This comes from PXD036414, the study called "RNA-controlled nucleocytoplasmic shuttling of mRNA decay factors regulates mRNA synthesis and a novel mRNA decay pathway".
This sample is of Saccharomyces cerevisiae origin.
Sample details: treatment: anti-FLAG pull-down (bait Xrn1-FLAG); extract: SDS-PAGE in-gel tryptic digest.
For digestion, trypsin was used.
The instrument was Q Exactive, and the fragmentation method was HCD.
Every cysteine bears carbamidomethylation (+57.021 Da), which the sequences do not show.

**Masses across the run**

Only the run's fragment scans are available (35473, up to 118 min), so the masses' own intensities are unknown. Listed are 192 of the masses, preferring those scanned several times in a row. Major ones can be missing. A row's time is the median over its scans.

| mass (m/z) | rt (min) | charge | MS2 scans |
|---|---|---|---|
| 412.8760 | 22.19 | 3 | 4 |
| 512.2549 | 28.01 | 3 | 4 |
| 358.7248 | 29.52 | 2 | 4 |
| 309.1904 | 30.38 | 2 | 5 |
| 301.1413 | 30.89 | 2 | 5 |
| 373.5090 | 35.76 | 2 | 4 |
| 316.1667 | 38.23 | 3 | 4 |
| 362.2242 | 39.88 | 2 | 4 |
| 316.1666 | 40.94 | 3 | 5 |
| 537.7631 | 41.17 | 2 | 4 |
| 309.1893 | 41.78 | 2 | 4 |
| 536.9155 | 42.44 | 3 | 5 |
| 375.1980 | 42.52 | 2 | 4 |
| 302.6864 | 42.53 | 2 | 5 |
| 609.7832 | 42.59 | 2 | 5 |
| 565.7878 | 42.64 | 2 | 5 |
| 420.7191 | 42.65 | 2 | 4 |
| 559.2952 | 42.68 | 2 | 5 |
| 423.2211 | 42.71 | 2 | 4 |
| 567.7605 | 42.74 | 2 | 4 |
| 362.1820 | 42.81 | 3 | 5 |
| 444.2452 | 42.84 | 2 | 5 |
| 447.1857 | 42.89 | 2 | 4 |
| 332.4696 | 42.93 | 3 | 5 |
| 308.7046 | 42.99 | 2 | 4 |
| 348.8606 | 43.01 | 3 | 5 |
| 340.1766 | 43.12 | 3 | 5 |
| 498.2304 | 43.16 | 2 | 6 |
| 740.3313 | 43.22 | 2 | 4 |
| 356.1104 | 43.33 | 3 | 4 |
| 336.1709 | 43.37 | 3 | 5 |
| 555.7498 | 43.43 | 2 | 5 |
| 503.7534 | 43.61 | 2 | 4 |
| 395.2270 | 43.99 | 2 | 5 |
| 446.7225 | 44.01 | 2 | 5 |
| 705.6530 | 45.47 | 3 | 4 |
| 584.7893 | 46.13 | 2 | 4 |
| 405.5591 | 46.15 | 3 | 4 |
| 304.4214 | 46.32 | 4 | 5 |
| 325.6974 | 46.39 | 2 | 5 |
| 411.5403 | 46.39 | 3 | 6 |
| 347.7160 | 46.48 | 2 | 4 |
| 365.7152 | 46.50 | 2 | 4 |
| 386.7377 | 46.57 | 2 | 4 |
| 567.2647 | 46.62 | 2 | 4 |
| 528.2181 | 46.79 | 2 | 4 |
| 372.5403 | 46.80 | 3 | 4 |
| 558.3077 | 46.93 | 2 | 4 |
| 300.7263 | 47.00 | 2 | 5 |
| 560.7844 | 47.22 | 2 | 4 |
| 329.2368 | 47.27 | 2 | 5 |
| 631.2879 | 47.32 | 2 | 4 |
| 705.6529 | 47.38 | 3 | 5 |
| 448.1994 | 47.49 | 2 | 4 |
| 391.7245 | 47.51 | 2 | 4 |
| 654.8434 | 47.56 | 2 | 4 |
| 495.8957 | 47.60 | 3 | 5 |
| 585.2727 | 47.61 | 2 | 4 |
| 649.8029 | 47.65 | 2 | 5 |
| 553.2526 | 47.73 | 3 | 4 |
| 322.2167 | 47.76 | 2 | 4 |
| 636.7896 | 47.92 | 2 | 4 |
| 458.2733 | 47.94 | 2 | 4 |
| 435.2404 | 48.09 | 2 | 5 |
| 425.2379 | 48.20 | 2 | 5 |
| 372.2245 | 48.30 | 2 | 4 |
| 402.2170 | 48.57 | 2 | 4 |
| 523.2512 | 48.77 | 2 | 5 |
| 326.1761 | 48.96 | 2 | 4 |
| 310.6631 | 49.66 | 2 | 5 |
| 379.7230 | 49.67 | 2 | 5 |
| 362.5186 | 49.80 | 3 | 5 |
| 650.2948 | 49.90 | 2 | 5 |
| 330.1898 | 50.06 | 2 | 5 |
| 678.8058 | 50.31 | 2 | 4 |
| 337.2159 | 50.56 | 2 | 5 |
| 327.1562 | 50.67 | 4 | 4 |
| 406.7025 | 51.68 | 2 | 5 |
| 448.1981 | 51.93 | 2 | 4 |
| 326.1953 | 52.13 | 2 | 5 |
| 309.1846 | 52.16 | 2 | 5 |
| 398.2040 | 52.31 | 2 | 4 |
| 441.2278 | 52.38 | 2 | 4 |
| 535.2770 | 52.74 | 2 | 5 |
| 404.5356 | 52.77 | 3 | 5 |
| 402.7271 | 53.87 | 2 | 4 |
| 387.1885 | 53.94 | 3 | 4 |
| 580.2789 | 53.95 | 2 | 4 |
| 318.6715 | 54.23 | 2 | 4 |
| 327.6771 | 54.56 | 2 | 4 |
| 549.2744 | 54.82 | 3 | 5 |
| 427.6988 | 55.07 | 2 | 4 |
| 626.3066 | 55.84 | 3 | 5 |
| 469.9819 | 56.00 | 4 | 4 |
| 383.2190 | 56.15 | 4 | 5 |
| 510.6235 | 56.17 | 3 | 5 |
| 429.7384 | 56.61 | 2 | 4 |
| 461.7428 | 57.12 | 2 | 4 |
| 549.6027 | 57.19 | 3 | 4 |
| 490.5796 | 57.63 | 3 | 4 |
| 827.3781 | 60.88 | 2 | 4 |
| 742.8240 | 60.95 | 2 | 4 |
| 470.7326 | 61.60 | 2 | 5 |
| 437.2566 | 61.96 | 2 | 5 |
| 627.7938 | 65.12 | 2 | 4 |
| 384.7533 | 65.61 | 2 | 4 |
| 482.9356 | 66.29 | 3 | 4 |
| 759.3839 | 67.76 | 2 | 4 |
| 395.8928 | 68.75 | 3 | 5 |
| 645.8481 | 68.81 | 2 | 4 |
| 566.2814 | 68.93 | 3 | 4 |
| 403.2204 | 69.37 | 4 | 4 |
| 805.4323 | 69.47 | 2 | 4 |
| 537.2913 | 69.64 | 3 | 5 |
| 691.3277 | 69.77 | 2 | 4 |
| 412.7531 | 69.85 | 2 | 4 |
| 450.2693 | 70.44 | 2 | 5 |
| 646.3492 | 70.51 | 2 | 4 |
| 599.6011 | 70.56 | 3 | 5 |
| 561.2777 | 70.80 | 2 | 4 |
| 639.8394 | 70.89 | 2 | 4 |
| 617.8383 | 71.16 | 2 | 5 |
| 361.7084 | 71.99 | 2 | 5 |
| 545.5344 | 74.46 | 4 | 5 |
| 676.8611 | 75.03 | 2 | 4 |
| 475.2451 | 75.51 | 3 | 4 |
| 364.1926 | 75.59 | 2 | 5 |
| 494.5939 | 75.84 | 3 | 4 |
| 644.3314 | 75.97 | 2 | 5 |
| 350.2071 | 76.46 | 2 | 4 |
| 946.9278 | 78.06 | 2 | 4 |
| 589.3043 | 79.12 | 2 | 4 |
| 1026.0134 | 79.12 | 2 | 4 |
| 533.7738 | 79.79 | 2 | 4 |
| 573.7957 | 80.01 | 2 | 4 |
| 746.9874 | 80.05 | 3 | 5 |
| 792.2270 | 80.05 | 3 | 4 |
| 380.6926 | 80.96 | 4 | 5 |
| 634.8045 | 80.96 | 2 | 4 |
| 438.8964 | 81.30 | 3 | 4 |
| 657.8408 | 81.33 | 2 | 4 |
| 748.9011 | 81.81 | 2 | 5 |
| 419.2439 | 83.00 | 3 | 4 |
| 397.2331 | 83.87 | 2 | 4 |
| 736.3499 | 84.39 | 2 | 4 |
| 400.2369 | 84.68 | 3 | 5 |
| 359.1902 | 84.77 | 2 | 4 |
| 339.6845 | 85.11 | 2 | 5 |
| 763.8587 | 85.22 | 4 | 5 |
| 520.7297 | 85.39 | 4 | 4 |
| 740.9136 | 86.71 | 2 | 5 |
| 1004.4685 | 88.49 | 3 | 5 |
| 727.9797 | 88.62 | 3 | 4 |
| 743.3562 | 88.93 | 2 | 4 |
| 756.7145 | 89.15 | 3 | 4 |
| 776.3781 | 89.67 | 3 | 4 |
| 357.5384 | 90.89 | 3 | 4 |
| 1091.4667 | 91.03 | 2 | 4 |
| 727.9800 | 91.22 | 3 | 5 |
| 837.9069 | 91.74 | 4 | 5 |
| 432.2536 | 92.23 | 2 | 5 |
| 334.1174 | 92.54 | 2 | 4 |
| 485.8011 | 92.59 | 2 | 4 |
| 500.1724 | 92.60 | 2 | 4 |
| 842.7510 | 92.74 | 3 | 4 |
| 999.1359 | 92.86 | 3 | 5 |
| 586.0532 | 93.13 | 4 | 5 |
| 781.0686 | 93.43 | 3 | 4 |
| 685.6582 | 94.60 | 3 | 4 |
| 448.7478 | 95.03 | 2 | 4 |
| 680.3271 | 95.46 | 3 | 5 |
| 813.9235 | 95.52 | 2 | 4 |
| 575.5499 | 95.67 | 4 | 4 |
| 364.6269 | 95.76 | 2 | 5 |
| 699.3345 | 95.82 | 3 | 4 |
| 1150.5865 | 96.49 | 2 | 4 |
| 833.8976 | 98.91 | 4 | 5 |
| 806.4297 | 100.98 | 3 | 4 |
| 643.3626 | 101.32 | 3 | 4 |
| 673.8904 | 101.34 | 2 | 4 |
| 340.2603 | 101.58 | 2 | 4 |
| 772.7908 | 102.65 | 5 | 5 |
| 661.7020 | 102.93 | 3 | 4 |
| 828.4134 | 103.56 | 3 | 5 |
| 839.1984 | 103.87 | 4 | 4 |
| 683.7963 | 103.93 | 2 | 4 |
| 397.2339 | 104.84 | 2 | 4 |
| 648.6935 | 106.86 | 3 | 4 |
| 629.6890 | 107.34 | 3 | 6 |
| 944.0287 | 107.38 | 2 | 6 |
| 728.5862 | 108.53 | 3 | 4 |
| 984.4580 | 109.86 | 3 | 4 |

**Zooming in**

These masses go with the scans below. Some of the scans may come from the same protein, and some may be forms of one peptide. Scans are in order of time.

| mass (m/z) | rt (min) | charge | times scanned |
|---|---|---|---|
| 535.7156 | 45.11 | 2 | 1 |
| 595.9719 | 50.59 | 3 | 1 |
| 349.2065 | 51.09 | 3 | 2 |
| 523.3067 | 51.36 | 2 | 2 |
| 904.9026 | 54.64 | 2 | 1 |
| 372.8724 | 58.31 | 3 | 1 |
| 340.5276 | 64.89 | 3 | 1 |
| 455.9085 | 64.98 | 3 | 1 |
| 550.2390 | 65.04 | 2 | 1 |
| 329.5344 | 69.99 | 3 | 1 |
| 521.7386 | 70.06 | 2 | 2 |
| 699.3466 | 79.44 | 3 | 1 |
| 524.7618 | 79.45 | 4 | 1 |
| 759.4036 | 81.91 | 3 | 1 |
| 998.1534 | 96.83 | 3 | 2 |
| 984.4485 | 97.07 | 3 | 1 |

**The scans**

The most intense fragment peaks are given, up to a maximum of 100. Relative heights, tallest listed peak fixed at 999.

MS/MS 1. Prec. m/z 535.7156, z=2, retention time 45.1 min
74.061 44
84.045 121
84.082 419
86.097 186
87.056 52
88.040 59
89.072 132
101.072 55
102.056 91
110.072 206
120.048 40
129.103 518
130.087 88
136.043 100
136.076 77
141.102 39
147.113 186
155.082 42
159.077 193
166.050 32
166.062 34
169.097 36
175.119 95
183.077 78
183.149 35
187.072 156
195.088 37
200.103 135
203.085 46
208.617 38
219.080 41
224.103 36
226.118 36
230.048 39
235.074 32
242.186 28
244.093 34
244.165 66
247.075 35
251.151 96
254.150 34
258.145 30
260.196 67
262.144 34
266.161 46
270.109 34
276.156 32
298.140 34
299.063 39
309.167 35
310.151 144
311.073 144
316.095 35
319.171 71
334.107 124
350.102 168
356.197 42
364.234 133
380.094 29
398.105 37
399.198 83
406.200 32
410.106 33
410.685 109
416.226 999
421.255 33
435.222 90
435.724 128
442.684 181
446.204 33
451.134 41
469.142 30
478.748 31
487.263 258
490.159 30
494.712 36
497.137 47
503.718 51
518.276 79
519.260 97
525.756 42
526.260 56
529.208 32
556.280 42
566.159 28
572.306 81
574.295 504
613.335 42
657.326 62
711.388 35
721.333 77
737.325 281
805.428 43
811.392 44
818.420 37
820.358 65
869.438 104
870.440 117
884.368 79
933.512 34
Suggested sequence: DAM(diox)M(ox)SAPGSR, 0.90
Source protein: ATP-dependent RNA helicase DED1 (DED1, P06634)
Peak identities:
* 416.226 = y_4
* 574.295 = y_6
* 487.263 = y_5
* 159.077 = a_2
* 442.684 = y_8++
* 350.102 = b_3
* 187.072 = b_2
* 410.685 = y_8-CH4SO++
* 175.119 = y_1
* 399.198 = y_4-NH3
* 884.368 = y_8
* 721.333 = y_7
* 319.171 = y_3
* 820.358 = y_8-CH4SO
* 88.040 = a_1
* 503.718 = precursor-CH4SO++
* 497.137 = b_4
* 556.280 = y_6-H2O
* 398.105 = internal M(diox)M(ox)S
* 226.118 = internal APG
* 469.142 = a_4
* 380.094 = internal M(diox)M(ox)S-H2O
* 566.159 = b_5-H2O

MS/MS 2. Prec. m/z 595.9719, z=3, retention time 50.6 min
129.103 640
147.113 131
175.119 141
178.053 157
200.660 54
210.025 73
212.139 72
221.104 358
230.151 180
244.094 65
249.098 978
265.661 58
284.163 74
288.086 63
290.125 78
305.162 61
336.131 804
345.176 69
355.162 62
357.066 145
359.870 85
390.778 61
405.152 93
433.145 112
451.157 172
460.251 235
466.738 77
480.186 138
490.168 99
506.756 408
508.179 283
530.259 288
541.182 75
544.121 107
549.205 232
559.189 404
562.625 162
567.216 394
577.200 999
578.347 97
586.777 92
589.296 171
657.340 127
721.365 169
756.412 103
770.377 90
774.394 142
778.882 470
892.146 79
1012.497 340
Suggested sequence: TKDQSTLPQEKPEER, 0.90
Source protein: 60S ribosome subunit biogenesis protein NOP8 (NOP8, Q08287)
Peak identities:
* 778.882 = y_13++
* 506.756 = y_8++
* 1012.497 = y_8
* 530.259 = y_4
* 230.151 = b_2
* 721.365 = y_12++
* 774.394 = b_7
* 175.119 = y_1
* 657.340 = y_11++
* 770.377 = y_6-NH3
* 212.139 = b_2-H2O
* 345.176 = b_3
* 355.162 = internal PQE

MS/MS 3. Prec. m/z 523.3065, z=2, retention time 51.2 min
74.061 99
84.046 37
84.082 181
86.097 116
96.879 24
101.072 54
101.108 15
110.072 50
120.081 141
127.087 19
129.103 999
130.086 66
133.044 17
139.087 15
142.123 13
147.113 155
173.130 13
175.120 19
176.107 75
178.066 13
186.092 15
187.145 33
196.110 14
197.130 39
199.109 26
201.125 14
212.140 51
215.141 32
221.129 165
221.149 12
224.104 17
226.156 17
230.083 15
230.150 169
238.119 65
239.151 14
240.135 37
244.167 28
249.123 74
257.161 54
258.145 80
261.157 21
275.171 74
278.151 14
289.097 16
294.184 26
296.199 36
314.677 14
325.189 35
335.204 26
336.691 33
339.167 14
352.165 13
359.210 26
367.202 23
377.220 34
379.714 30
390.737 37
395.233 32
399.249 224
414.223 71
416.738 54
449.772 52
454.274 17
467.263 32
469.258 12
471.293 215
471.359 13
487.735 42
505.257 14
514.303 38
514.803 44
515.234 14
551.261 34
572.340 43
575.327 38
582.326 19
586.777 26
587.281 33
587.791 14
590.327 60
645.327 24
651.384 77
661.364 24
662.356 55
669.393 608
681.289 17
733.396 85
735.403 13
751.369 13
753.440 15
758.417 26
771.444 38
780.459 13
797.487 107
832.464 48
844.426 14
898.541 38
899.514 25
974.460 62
Suggested sequence: FTKPTPVQK, 0.99
Source protein: ATP-dependent RNA helicase DED1 (DED1, P06634) (or a close relative)
Peak identities:
* 129.103 = y_1-H2O
* 669.393 = y_6
* 399.249 = y_7++
* 471.293 = y_4
* 84.082 = imm K-NH3
* 230.150 = internal TK
* 221.129 = a_2
* 147.113 = y_1
* 120.081 = imm F
* 797.487 = y_7
* 74.061 = imm T
* 258.145 = y_2-NH3
* 651.384 = y_6-H2O
* 249.123 = b_2
* 275.171 = y_2
* 130.086 = y_1-NH3
* 101.072 = imm Q
* 257.161 = y_2-H2O
* 449.772 = y_8++
* 212.140 = internal TK-H2O
* 514.803 = precursor-H2O++ M+1
* 572.340 = y_5
* 197.130 = internal PV
* 771.444 = b_7
* 514.303 = precursor-H2O++
* 898.541 = y_8
* 575.327 = b_5
* 390.737 = y_7-NH3++
* 84.046 = imm Q-NH3
* 325.189 = internal PVQ
* 377.220 = b_3
* 336.691 = b_6++
* 395.233 = internal PTPV
* 335.204 = y_6++
* 199.109 = internal PT
* 359.210 = b_3-H2O
* 899.514 = b_8
* 226.156 = internal KP
* 454.274 = y_4-NH3
* 753.440 = b_7-H2O
* 101.108 = imm K
* 780.459 = y_7-NH3

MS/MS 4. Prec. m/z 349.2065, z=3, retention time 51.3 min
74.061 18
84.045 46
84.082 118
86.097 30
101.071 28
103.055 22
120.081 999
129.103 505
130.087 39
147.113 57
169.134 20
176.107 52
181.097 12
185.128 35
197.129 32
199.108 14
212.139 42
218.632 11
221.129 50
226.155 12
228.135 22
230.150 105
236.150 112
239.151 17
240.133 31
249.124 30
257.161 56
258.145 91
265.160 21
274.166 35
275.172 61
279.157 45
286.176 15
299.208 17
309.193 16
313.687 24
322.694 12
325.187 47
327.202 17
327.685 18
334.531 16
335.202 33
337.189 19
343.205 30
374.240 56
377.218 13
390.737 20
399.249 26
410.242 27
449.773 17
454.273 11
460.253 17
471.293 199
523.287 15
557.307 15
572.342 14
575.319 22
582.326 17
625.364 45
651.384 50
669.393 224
Same neutral mass as scan 3, at another charge and at about the same time. Shared peaks include scan 3's y_1, y_2, y_4, y_5, y_6, y_6++, y_7++ and y_8++.
Suggested sequence: FTKPTPVQK, 0.99
Source protein: ATP-dependent RNA helicase DED1 (DED1, P06634) (or a close relative)
Peak identities:
* 120.081 = imm F
* 129.103 = y_1-H2O
* 669.393 = y_6
* 471.293 = y_4
* 84.082 = imm K-NH3
* 236.150 = y_4++
* 230.150 = internal TK
* 258.145 = y_2-NH3
* 275.172 = y_2
* 147.113 = y_1
* 257.161 = y_2-H2O
* 374.240 = y_3
* 651.384 = y_6-H2O
* 221.129 = a_2
* 325.187 = internal PVQ
* 84.045 = imm Q-NH3
* 279.157 = b_5-H2O++
* 212.139 = internal TK-H2O
* 130.087 = y_1-NH3
* 335.202 = y_6++
* 197.129 = internal PV
* 249.124 = b_2
* 343.205 = precursor-H2O+++
* 101.071 = imm Q
* 399.249 = y_7++
* 575.319 = b_5
* 228.135 = internal VQ
* 169.134 = internal PV-CO
* 390.737 = y_7-NH3++
* 74.061 = y_1++
* 327.685 = b_6-H2O++
* 449.773 = y_8++
* 327.202 = internal TKP
* 309.193 = internal TKP-H2O
* 557.307 = b_5-H2O
* 523.287 = internal PTPVQ
* 199.108 = internal PT
* 572.342 = y_5
* 377.218 = b_3
* 226.155 = internal KP
* 181.097 = internal PT-H2O

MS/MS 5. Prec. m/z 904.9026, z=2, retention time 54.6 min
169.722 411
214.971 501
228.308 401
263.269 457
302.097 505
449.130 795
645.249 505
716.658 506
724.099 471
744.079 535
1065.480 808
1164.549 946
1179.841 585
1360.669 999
Suggested sequence: ADDM(ox)PVVQADNQTSSSK, 0.90
Source protein: Vacuolar basic amino acid transporter 4 (VBA4, Q04602)
Peak identities:
* 1360.669 = y_13
* 1164.549 = y_11
* 1065.480 = y_10
* 449.130 = b_4
* 302.097 = b_3
* 645.249 = b_6

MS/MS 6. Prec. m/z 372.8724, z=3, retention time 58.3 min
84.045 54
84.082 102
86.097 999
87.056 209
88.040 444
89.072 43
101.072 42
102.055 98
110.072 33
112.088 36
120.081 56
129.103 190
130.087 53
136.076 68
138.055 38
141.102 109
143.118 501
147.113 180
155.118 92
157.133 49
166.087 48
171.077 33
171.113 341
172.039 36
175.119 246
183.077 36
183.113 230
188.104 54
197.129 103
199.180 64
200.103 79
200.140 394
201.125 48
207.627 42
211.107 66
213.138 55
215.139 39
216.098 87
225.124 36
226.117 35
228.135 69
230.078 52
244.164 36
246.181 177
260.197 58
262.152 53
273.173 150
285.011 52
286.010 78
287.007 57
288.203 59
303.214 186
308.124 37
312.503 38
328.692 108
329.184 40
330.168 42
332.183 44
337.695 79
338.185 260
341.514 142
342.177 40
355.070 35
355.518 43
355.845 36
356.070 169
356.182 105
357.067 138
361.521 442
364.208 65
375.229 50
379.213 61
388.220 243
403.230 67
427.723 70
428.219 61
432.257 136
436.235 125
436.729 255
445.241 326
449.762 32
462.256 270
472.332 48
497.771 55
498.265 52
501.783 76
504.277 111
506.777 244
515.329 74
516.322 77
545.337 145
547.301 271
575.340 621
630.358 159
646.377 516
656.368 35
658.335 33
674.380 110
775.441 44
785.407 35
Suggested sequence: NLNTEIEKR, 0.99
Source protein: Heterogeneous nuclear rnp K-like protein 2 (HEK2, P38199)
Peak identities:
* 86.097 = imm L/I
* 200.140 = a_2
* 445.241 = y_7++
* 436.729 = y_7-NH3++
* 175.119 = y_1
* 388.220 = y_6++
* 87.056 = a_1
* 303.214 = y_2
* 273.173 = y_4++
* 545.337 = y_4
* 432.257 = y_3
* 436.235 = y_7-H2O++
* 674.380 = y_5
* 328.692 = y_5-H2O++
* 84.082 = imm K-NH3
* 102.055 = imm E
* 337.695 = y_5++
* 501.783 = y_8++
* 228.135 = b_2
* 211.107 = b_2-NH3
* 379.213 = y_6-H2O++
* 84.045 = imm E-H2O
* 207.627 = y_3-H2O++
* 329.184 = y_5-NH3++
* 342.177 = b_3
* 112.088 = imm R-NH3
* 656.368 = y_5-H2O

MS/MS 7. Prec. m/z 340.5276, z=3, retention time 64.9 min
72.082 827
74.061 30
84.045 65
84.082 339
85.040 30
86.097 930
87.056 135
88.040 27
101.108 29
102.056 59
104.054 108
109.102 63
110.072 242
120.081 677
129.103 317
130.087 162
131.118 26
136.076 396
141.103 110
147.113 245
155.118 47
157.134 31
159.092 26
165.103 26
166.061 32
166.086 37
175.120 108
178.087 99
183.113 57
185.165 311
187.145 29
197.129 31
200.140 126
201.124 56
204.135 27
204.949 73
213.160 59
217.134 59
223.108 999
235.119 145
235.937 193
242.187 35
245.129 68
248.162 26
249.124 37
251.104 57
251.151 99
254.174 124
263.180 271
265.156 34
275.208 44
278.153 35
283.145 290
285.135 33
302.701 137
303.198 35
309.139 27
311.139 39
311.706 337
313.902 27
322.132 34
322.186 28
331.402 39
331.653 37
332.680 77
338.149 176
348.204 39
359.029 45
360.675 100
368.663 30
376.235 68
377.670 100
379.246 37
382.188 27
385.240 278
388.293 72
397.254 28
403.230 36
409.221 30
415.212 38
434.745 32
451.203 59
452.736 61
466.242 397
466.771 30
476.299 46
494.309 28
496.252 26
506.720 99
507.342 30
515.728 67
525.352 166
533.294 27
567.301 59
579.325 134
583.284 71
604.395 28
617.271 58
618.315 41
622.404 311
Suggested sequence: SYFPHLKK, 0.99
Source protein: Heterogeneous nuclear rnp K-like protein 2 (HEK2, P38199)
Peak identities:
* 223.108 = a_2
* 86.097 = imm L/I
* 120.081 = imm F
* 136.076 = imm Y
* 84.082 = imm K-NH3
* 311.706 = y_5++
* 129.103 = y_1-H2O
* 622.404 = y_5
* 283.145 = internal YF-CO
* 385.240 = y_6++
* 263.180 = y_4++
* 147.113 = y_1
* 110.072 = imm H
* 525.352 = y_4
* 130.087 = y_1-NH3
* 235.119 = internal PH
* 251.151 = internal HL
* 388.293 = y_3
* 245.129 = internal FP
* 217.134 = internal FP-CO
* 251.104 = b_2
* 476.299 = internal PHLK
* 275.208 = y_2
* 311.139 = internal YF
* 348.204 = internal PHL
* 379.246 = internal HLK
* 242.187 = internal LK
* 507.342 = y_4-H2O
* 74.061 = y_1++
* 466.771 = y_7++
* 101.108 = imm K
* 382.188 = internal FPH

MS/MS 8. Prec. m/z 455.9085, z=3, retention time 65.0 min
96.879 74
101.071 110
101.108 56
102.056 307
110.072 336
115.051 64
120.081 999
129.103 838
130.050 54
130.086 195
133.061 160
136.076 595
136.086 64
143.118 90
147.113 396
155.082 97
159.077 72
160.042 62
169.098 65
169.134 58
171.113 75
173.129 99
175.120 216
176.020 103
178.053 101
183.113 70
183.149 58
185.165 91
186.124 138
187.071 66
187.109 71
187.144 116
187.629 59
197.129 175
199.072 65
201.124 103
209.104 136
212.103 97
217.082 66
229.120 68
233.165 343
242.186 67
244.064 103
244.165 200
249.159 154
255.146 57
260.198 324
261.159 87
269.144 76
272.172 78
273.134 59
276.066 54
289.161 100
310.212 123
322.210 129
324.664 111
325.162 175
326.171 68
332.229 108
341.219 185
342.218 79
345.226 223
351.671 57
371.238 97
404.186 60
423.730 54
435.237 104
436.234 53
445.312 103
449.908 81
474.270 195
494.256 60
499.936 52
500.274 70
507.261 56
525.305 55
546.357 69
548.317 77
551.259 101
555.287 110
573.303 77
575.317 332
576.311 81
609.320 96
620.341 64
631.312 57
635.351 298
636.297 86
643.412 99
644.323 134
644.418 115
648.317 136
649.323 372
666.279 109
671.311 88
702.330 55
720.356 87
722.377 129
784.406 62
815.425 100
Suggested sequence: KQQTSAFTEGIR, 0.99
Source protein: BEM1-interacting protein 1 (BOI1, P38041)
Peak identities:
* 120.081 = imm F
* 575.317 = y_5
* 102.056 = imm E
* 345.226 = y_3
* 175.120 = y_1
* 474.270 = y_4
* 555.287 = y_10++
* 101.071 = imm Q
* 449.908 = precursor-H2O+++
* 573.303 = b_5
* 101.108 = a_1

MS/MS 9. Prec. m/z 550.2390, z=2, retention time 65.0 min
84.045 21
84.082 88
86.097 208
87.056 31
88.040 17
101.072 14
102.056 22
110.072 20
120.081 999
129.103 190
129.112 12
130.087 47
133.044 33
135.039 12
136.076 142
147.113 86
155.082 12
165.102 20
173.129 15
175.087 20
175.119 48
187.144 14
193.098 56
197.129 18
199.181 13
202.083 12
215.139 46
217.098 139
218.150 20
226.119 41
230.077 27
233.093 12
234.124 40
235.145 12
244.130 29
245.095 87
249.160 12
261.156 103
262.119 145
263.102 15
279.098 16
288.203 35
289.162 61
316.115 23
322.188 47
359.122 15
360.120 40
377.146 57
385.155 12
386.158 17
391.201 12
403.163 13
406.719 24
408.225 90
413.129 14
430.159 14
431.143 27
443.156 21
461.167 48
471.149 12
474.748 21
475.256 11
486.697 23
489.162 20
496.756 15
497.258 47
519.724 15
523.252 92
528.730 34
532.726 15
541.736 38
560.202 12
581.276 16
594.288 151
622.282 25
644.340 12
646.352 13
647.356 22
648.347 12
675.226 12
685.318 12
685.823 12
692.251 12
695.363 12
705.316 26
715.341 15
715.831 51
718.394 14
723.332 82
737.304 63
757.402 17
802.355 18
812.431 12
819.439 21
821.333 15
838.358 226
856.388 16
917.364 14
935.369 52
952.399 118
Suggested sequence: FNDEADFNK, 0.99
Source protein: 60S ribosome subunit biogenesis protein NOP8 (NOP8, Q08287)
Peak identities:
* 120.081 = imm F
* 838.358 = y_7
* 129.103 = y_1-H2O
* 594.288 = y_5
* 262.119 = b_2
* 952.399 = y_8
* 261.156 = y_2
* 523.252 = y_4
* 408.225 = y_3
* 84.082 = imm K-NH3
* 245.095 = b_2-NH3
* 147.113 = y_1
* 723.332 = y_6
* 377.146 = b_3
* 130.087 = y_1-NH3
* 234.124 = a_2
* 360.120 = b_3-NH3
* 87.056 = imm N
* 244.130 = y_2-NH3
* 230.077 = internal ND
* 431.143 = internal DEAD
* 705.316 = y_6-H2O
* 316.115 = internal DEA
* 102.056 = imm E
* 84.045 = imm E-H2O
* 489.162 = b_4-NH3
* 88.040 = imm D
* 821.333 = y_7-NH3
* 263.102 = internal DF
* 359.122 = internal NDE
* 430.159 = internal NDEA
* 675.226 = b_6-NH3
* 391.201 = y_3-NH3
* 560.202 = b_5-NH3
* 202.083 = internal ND-CO
* 692.251 = b_6

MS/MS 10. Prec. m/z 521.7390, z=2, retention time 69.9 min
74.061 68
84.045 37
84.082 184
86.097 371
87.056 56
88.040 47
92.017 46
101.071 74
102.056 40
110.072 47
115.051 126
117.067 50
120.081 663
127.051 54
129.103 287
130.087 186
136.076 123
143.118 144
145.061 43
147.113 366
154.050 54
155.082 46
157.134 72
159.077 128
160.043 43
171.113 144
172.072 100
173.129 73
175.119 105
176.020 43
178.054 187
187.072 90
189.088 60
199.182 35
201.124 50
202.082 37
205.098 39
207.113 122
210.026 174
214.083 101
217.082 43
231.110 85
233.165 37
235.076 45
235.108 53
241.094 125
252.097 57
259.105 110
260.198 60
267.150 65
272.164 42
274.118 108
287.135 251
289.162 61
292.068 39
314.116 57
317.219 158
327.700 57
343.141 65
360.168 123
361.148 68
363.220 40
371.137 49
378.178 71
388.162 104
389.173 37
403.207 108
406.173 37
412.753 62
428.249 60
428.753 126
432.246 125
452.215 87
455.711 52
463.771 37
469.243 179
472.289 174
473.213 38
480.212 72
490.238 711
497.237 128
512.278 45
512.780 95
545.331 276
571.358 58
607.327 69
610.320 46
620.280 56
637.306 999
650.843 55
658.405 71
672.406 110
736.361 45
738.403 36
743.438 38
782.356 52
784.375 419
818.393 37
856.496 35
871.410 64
Suggested sequence: GGGSFFSNNR, 0.99
Source protein: ATP-dependent RNA helicase DED1 (DED1, P06634)
Peak identities:
* 637.306 = y_5
* 490.238 = y_4
* 120.081 = imm F
* 784.375 = y_6
* 115.051 = b_2
* 241.094 = b_4-H2O
* 259.105 = b_4
* 403.207 = y_3
* 175.119 = y_1
* 388.162 = b_5-H2O
* 172.072 = b_3
* 231.110 = a_4
* 378.178 = a_5
* 871.410 = y_7
* 289.162 = y_2
* 620.280 = y_5-NH3
* 87.056 = a_2
* 455.711 = y_8-H2O++
* 473.213 = y_4-NH3
* 406.173 = b_5
* 202.082 = internal GGS

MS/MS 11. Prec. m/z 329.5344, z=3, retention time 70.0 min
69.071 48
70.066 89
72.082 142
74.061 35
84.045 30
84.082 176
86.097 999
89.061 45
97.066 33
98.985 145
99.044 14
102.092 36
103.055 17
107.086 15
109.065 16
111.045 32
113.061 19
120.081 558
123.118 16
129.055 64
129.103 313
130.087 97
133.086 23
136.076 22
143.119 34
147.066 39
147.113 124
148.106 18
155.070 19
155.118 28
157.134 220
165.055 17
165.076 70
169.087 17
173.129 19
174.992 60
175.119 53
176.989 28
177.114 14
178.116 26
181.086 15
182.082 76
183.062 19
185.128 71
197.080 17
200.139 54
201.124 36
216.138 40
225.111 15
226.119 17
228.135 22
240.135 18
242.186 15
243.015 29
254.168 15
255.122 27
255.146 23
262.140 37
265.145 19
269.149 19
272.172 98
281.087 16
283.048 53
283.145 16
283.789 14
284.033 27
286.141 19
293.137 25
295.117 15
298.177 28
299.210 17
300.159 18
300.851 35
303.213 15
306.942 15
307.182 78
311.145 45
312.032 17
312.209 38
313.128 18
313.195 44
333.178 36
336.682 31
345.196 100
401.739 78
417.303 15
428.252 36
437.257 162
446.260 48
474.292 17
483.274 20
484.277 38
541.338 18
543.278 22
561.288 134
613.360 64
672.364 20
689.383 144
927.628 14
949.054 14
Suggested sequence: IALKDIADK, 0.99
Source protein: Carbamoyl phosphate synthase arginine-specific large chain (CPA2, P03965)
Peak identities:
* 86.097 = imm L/I
* 129.103 = y_1-H2O
* 157.134 = a_2
* 84.082 = imm K-NH3
* 437.257 = y_8++
* 689.383 = y_6
* 561.288 = y_5
* 147.113 = y_1
* 345.196 = y_6++
* 130.087 = y_1-NH3
* 401.739 = y_7++
* 185.128 = b_2
* 446.260 = y_4
* 262.140 = y_2
* 333.178 = y_3
* 428.252 = y_4-H2O
* 74.061 = y_1++
* 336.682 = y_6-NH3++
* 543.278 = y_5-H2O
* 672.364 = y_6-NH3
* 541.338 = b_5
* 300.159 = internal DIA
* 242.186 = internal LK

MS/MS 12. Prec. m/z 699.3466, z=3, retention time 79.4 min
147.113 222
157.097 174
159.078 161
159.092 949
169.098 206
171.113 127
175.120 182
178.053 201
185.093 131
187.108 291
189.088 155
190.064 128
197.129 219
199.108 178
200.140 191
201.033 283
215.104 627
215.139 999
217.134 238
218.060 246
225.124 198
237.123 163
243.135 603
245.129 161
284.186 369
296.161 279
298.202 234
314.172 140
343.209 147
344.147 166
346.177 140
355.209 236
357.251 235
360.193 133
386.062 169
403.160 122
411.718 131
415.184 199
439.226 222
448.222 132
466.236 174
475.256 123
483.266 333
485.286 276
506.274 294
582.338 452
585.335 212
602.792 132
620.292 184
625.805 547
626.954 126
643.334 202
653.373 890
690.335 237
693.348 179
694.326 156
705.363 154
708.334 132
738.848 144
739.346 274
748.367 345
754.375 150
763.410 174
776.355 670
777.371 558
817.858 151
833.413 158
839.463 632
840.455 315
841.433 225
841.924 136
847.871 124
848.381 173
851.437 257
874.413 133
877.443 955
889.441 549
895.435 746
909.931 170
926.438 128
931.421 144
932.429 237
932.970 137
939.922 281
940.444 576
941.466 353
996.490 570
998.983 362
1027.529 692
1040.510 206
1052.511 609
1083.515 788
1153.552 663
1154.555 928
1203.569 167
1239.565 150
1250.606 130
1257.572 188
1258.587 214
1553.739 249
Suggested sequence: VDEAKPNWESTWAVQHAK, 0.99
Source protein: 60S ribosome subunit biogenesis protein NOP8 (NOP8, Q08287)
Peak identities:
* 159.092 = imm W
* 653.373 = y_6
* 1027.529 = y_9
* 839.463 = y_7
* 215.104 = b_2
* 940.444 = b_8
* 777.371 = y_13++
* 582.338 = y_5
* 998.983 = y_17++
* 941.466 = y_16++
* 483.266 = y_4
* 187.108 = a_2
* 1553.739 = y_13
* 355.209 = y_3
* 841.433 = y_14++
* 147.113 = y_1
* 415.184 = b_4
* 200.140 = y_2-H2O
* 1257.572 = b_11
* 620.292 = b_11-H2O++
* 693.348 = precursor-H2O+++
* 466.236 = y_4-NH3
* 344.147 = b_3
* 754.375 = b_7
* 1239.565 = b_11-H2O
* 931.421 = b_16-NH3++
* 932.970 = y_16-NH3++
* 411.718 = y_7-NH3++
* 403.160 = internal WES

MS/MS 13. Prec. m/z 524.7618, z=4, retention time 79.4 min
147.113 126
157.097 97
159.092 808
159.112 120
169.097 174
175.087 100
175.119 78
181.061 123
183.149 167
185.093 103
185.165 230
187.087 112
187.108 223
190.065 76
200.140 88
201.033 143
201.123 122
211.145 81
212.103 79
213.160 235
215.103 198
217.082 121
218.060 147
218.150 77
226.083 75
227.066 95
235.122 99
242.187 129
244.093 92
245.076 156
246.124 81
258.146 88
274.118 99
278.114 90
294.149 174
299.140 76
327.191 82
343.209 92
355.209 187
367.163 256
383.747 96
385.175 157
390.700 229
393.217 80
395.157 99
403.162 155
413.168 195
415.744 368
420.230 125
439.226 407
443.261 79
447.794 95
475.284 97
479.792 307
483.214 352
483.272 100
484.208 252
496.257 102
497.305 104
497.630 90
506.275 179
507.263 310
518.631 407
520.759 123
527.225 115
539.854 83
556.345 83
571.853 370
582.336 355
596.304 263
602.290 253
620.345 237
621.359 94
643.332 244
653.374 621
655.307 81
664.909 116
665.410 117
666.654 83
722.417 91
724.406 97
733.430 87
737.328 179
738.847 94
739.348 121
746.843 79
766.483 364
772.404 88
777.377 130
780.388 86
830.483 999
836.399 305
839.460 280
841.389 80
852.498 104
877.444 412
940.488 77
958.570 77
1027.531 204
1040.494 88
The same neutral mass as scan 12, at another charge and at about the same time. The peaks in common include scan 12's y_1, y_3, y_4, y_5, y_6, y_7, y_9 and y_13++.
Suggested sequence: VDEAKPNWESTWAVQHAK, 0.99
Source protein: 60S ribosome subunit biogenesis protein NOP8 (NOP8, Q08287)
Peak identities:
* 159.092 = imm W
* 653.374 = y_6
* 582.336 = y_5
* 839.460 = y_7
* 187.108 = a_2
* 1027.531 = y_9
* 215.103 = b_2
* 355.209 = y_3
* 403.162 = internal WES
* 777.377 = y_13++
* 147.113 = y_1
* 420.230 = y_7++
* 201.123 = y_2-NH3
* 527.225 = internal PNWE
* 483.272 = y_4
* 200.140 = y_2-H2O
* 327.191 = y_6++
* 218.150 = y_2
Likely also present: QDSVAIKPIINVM(ox)K [z=3] - b_2 244.093, y_2 294.149, y_3 393.217, y_4 507.263, y_5 620.345, y_6 733.430, y_7 830.483, y_8 958.570

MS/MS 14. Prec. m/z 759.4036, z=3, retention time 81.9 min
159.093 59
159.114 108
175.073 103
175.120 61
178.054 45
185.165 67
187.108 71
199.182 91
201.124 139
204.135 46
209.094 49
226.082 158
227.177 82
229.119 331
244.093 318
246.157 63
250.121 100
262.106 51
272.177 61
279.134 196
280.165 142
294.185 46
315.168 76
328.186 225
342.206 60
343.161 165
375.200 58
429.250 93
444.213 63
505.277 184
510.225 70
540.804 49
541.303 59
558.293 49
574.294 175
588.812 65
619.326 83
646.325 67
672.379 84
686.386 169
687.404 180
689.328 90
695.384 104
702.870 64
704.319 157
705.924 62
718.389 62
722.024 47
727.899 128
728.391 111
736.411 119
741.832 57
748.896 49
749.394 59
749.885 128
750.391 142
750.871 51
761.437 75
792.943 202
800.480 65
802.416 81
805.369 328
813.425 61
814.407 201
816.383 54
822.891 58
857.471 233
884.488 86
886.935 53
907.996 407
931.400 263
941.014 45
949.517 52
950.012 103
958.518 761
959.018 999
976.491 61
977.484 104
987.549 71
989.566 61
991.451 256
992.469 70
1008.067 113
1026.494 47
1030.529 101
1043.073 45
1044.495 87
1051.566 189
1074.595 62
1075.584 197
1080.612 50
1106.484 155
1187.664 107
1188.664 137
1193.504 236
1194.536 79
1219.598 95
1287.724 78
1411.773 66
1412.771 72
Suggested sequence: SSSVTTELQRPSSVVVNPNFK, 0.99
Source protein: BEM1-interacting protein 1 (BOI1, P38041)
Peak identities:
* 959.018 = y_17++ M+1
* 958.518 = y_17++
* 907.996 = y_16++
* 244.093 = b_3-H2O
* 857.471 = y_15++
* 792.943 = y_14++
* 1051.566 = y_19++
* 505.277 = y_4
* 343.161 = b_4-H2O
* 1188.664 = y_11 M+1
* 727.899 = y_13-NH3++
* 736.411 = y_13++
* 1008.067 = y_18++
* 1187.664 = y_11
* 950.012 = y_17-NH3++
* 175.073 = b_2
* 672.379 = y_12++
* 619.326 = y_5
* 444.213 = b_5-H2O
* 718.389 = y_6
* 949.517 = y_17-H2O++
* 262.106 = b_3
* 294.185 = y_2
* 1043.073 = y_19-NH3++

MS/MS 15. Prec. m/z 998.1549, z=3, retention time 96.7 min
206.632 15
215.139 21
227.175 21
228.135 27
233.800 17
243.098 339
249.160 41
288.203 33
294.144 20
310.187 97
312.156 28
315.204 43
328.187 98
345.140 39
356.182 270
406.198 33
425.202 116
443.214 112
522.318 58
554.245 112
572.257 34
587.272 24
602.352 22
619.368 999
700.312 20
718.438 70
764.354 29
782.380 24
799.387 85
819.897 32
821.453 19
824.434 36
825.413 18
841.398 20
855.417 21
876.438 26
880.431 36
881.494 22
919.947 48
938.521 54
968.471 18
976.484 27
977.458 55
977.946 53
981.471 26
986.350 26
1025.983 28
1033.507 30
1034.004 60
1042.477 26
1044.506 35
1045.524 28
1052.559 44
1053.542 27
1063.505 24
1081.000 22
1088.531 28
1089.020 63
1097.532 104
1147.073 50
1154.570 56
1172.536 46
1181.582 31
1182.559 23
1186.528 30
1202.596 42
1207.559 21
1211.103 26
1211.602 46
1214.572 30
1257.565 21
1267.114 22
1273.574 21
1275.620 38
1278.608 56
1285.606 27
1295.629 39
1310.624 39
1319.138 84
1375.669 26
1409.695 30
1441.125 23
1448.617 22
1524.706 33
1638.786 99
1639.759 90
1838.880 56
Suggested sequence: (ac)-AELSEQVQNLSINDNNENGYVPPHLR, 0.99
Source protein: ATP-dependent RNA helicase DED1 (DED1, P06634)
Peak identities:
* 619.368 = y_5
* 243.098 = b_2
* 356.182 = b_3
* 425.202 = b_4-H2O
* 554.245 = b_5-H2O
* 443.214 = b_4
* 1097.532 = y_19++
* 328.187 = a_3
* 310.187 = y_5++
* 799.387 = b_7
* 1319.138 = y_23++
* 718.438 = y_6
* 1089.020 = y_19-NH3++
* 1034.004 = y_18++ M+1
* 522.318 = y_4
* 1154.570 = b_10
* 1838.880 = y_16
* 938.521 = y_8
* 1147.073 = y_20++
* 919.947 = y_16++
* 1211.602 = y_21++ M+1
* 1052.559 = y_9
* 1202.596 = y_21-NH3++
* 1310.624 = y_23-NH3++
* 345.140 = internal SEQ
* 1275.620 = y_22++
* 572.257 = b_5
* 288.203 = y_2
* 1524.706 = y_13
* 1409.695 = y_12
* 1033.507 = y_18++
* 1088.531 = y_19-H2O++
* 976.484 = y_17++
* 228.135 = internal QV
* 1211.103 = y_21++
* 1375.669 = y_24++
* 876.438 = y_15++
* 1267.114 = y_22-NH3++
* 881.494 = y_7
* 700.312 = b_6

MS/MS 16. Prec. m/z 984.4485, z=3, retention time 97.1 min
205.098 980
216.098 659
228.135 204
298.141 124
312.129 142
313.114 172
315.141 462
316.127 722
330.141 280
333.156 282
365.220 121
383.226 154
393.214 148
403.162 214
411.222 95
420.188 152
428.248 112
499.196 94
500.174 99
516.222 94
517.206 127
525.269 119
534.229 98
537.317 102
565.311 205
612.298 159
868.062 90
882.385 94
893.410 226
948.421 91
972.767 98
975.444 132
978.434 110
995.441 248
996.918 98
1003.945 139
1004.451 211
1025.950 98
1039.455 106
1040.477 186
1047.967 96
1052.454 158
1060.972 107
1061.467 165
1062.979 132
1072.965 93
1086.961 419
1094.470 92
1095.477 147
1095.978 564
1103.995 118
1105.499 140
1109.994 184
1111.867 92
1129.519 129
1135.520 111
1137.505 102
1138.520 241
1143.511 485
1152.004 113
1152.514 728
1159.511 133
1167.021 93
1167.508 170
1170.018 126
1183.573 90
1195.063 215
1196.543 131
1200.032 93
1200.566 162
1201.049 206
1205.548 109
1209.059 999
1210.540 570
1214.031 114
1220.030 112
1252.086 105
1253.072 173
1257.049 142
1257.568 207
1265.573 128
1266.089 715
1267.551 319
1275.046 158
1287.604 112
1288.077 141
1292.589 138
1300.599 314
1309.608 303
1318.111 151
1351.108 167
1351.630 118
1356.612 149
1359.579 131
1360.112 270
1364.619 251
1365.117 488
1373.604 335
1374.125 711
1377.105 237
Suggested sequence: unknown

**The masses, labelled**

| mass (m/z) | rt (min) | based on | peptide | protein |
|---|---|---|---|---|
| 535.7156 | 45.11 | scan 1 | DAM(diox)M(ox)SAPGSR | DED1 |
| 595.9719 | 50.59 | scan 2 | TKDQSTLPQEKPEER | NOP8 |
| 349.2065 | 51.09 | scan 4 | FTKPTPVQK | DED1 (or a close relative) |
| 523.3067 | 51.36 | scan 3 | FTKPTPVQK | DED1 (or a close relative) |
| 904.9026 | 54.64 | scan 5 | ADDM(ox)PVVQADNQTSSSK | VBA4 |
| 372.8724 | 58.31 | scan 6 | NLNTEIEKR | HEK2 |
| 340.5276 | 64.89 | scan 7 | SYFPHLKK | HEK2 |
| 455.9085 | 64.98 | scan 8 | KQQTSAFTEGIR | BOI1 |
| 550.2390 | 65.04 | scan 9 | FNDEADFNK | NOP8 |
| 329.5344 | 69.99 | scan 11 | IALKDIADK | CPA2 |
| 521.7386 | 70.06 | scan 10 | GGGSFFSNNR | DED1 |
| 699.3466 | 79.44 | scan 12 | VDEAKPNWESTWAVQHAK | NOP8 |
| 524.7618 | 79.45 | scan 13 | VDEAKPNWESTWAVQHAK | NOP8 |
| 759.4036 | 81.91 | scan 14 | SSSVTTELQRPSSVVVNPNFK | BOI1 |
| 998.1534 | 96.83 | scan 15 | (ac)-AELSEQVQNLSINDNNENGYVPPHLR | DED1 |
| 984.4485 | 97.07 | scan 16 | unknown | - |

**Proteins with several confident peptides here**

- Scans 1, 3, 4, 10 and 15: 4 peptides of ATP-dependent RNA helicase DED1 (DED1, P06634). These scans cover residues 2-27, 52-61, 162-170 and 531-540 of its 604 residues. 1 of the peptides could also come from a close relative.
- Scans 2, 9, 12 and 13: 3 peptides of 60S ribosome subunit biogenesis protein NOP8 (NOP8, Q08287). These scans cover residues 53-61, 78-95 and 302-316 of its 484 residues.
- Scans 6 and 7: 2 peptides of Heterogeneous nuclear rnp K-like protein 2 (HEK2, P38199). These scans cover residues 238-245 and 329-337 of its 381 residues.
- Scans 8 and 14: 2 peptides of BEM1-interacting protein 1 (BOI1, P38041). These scans cover residues 347-367 and 755-766 of its 980 residues.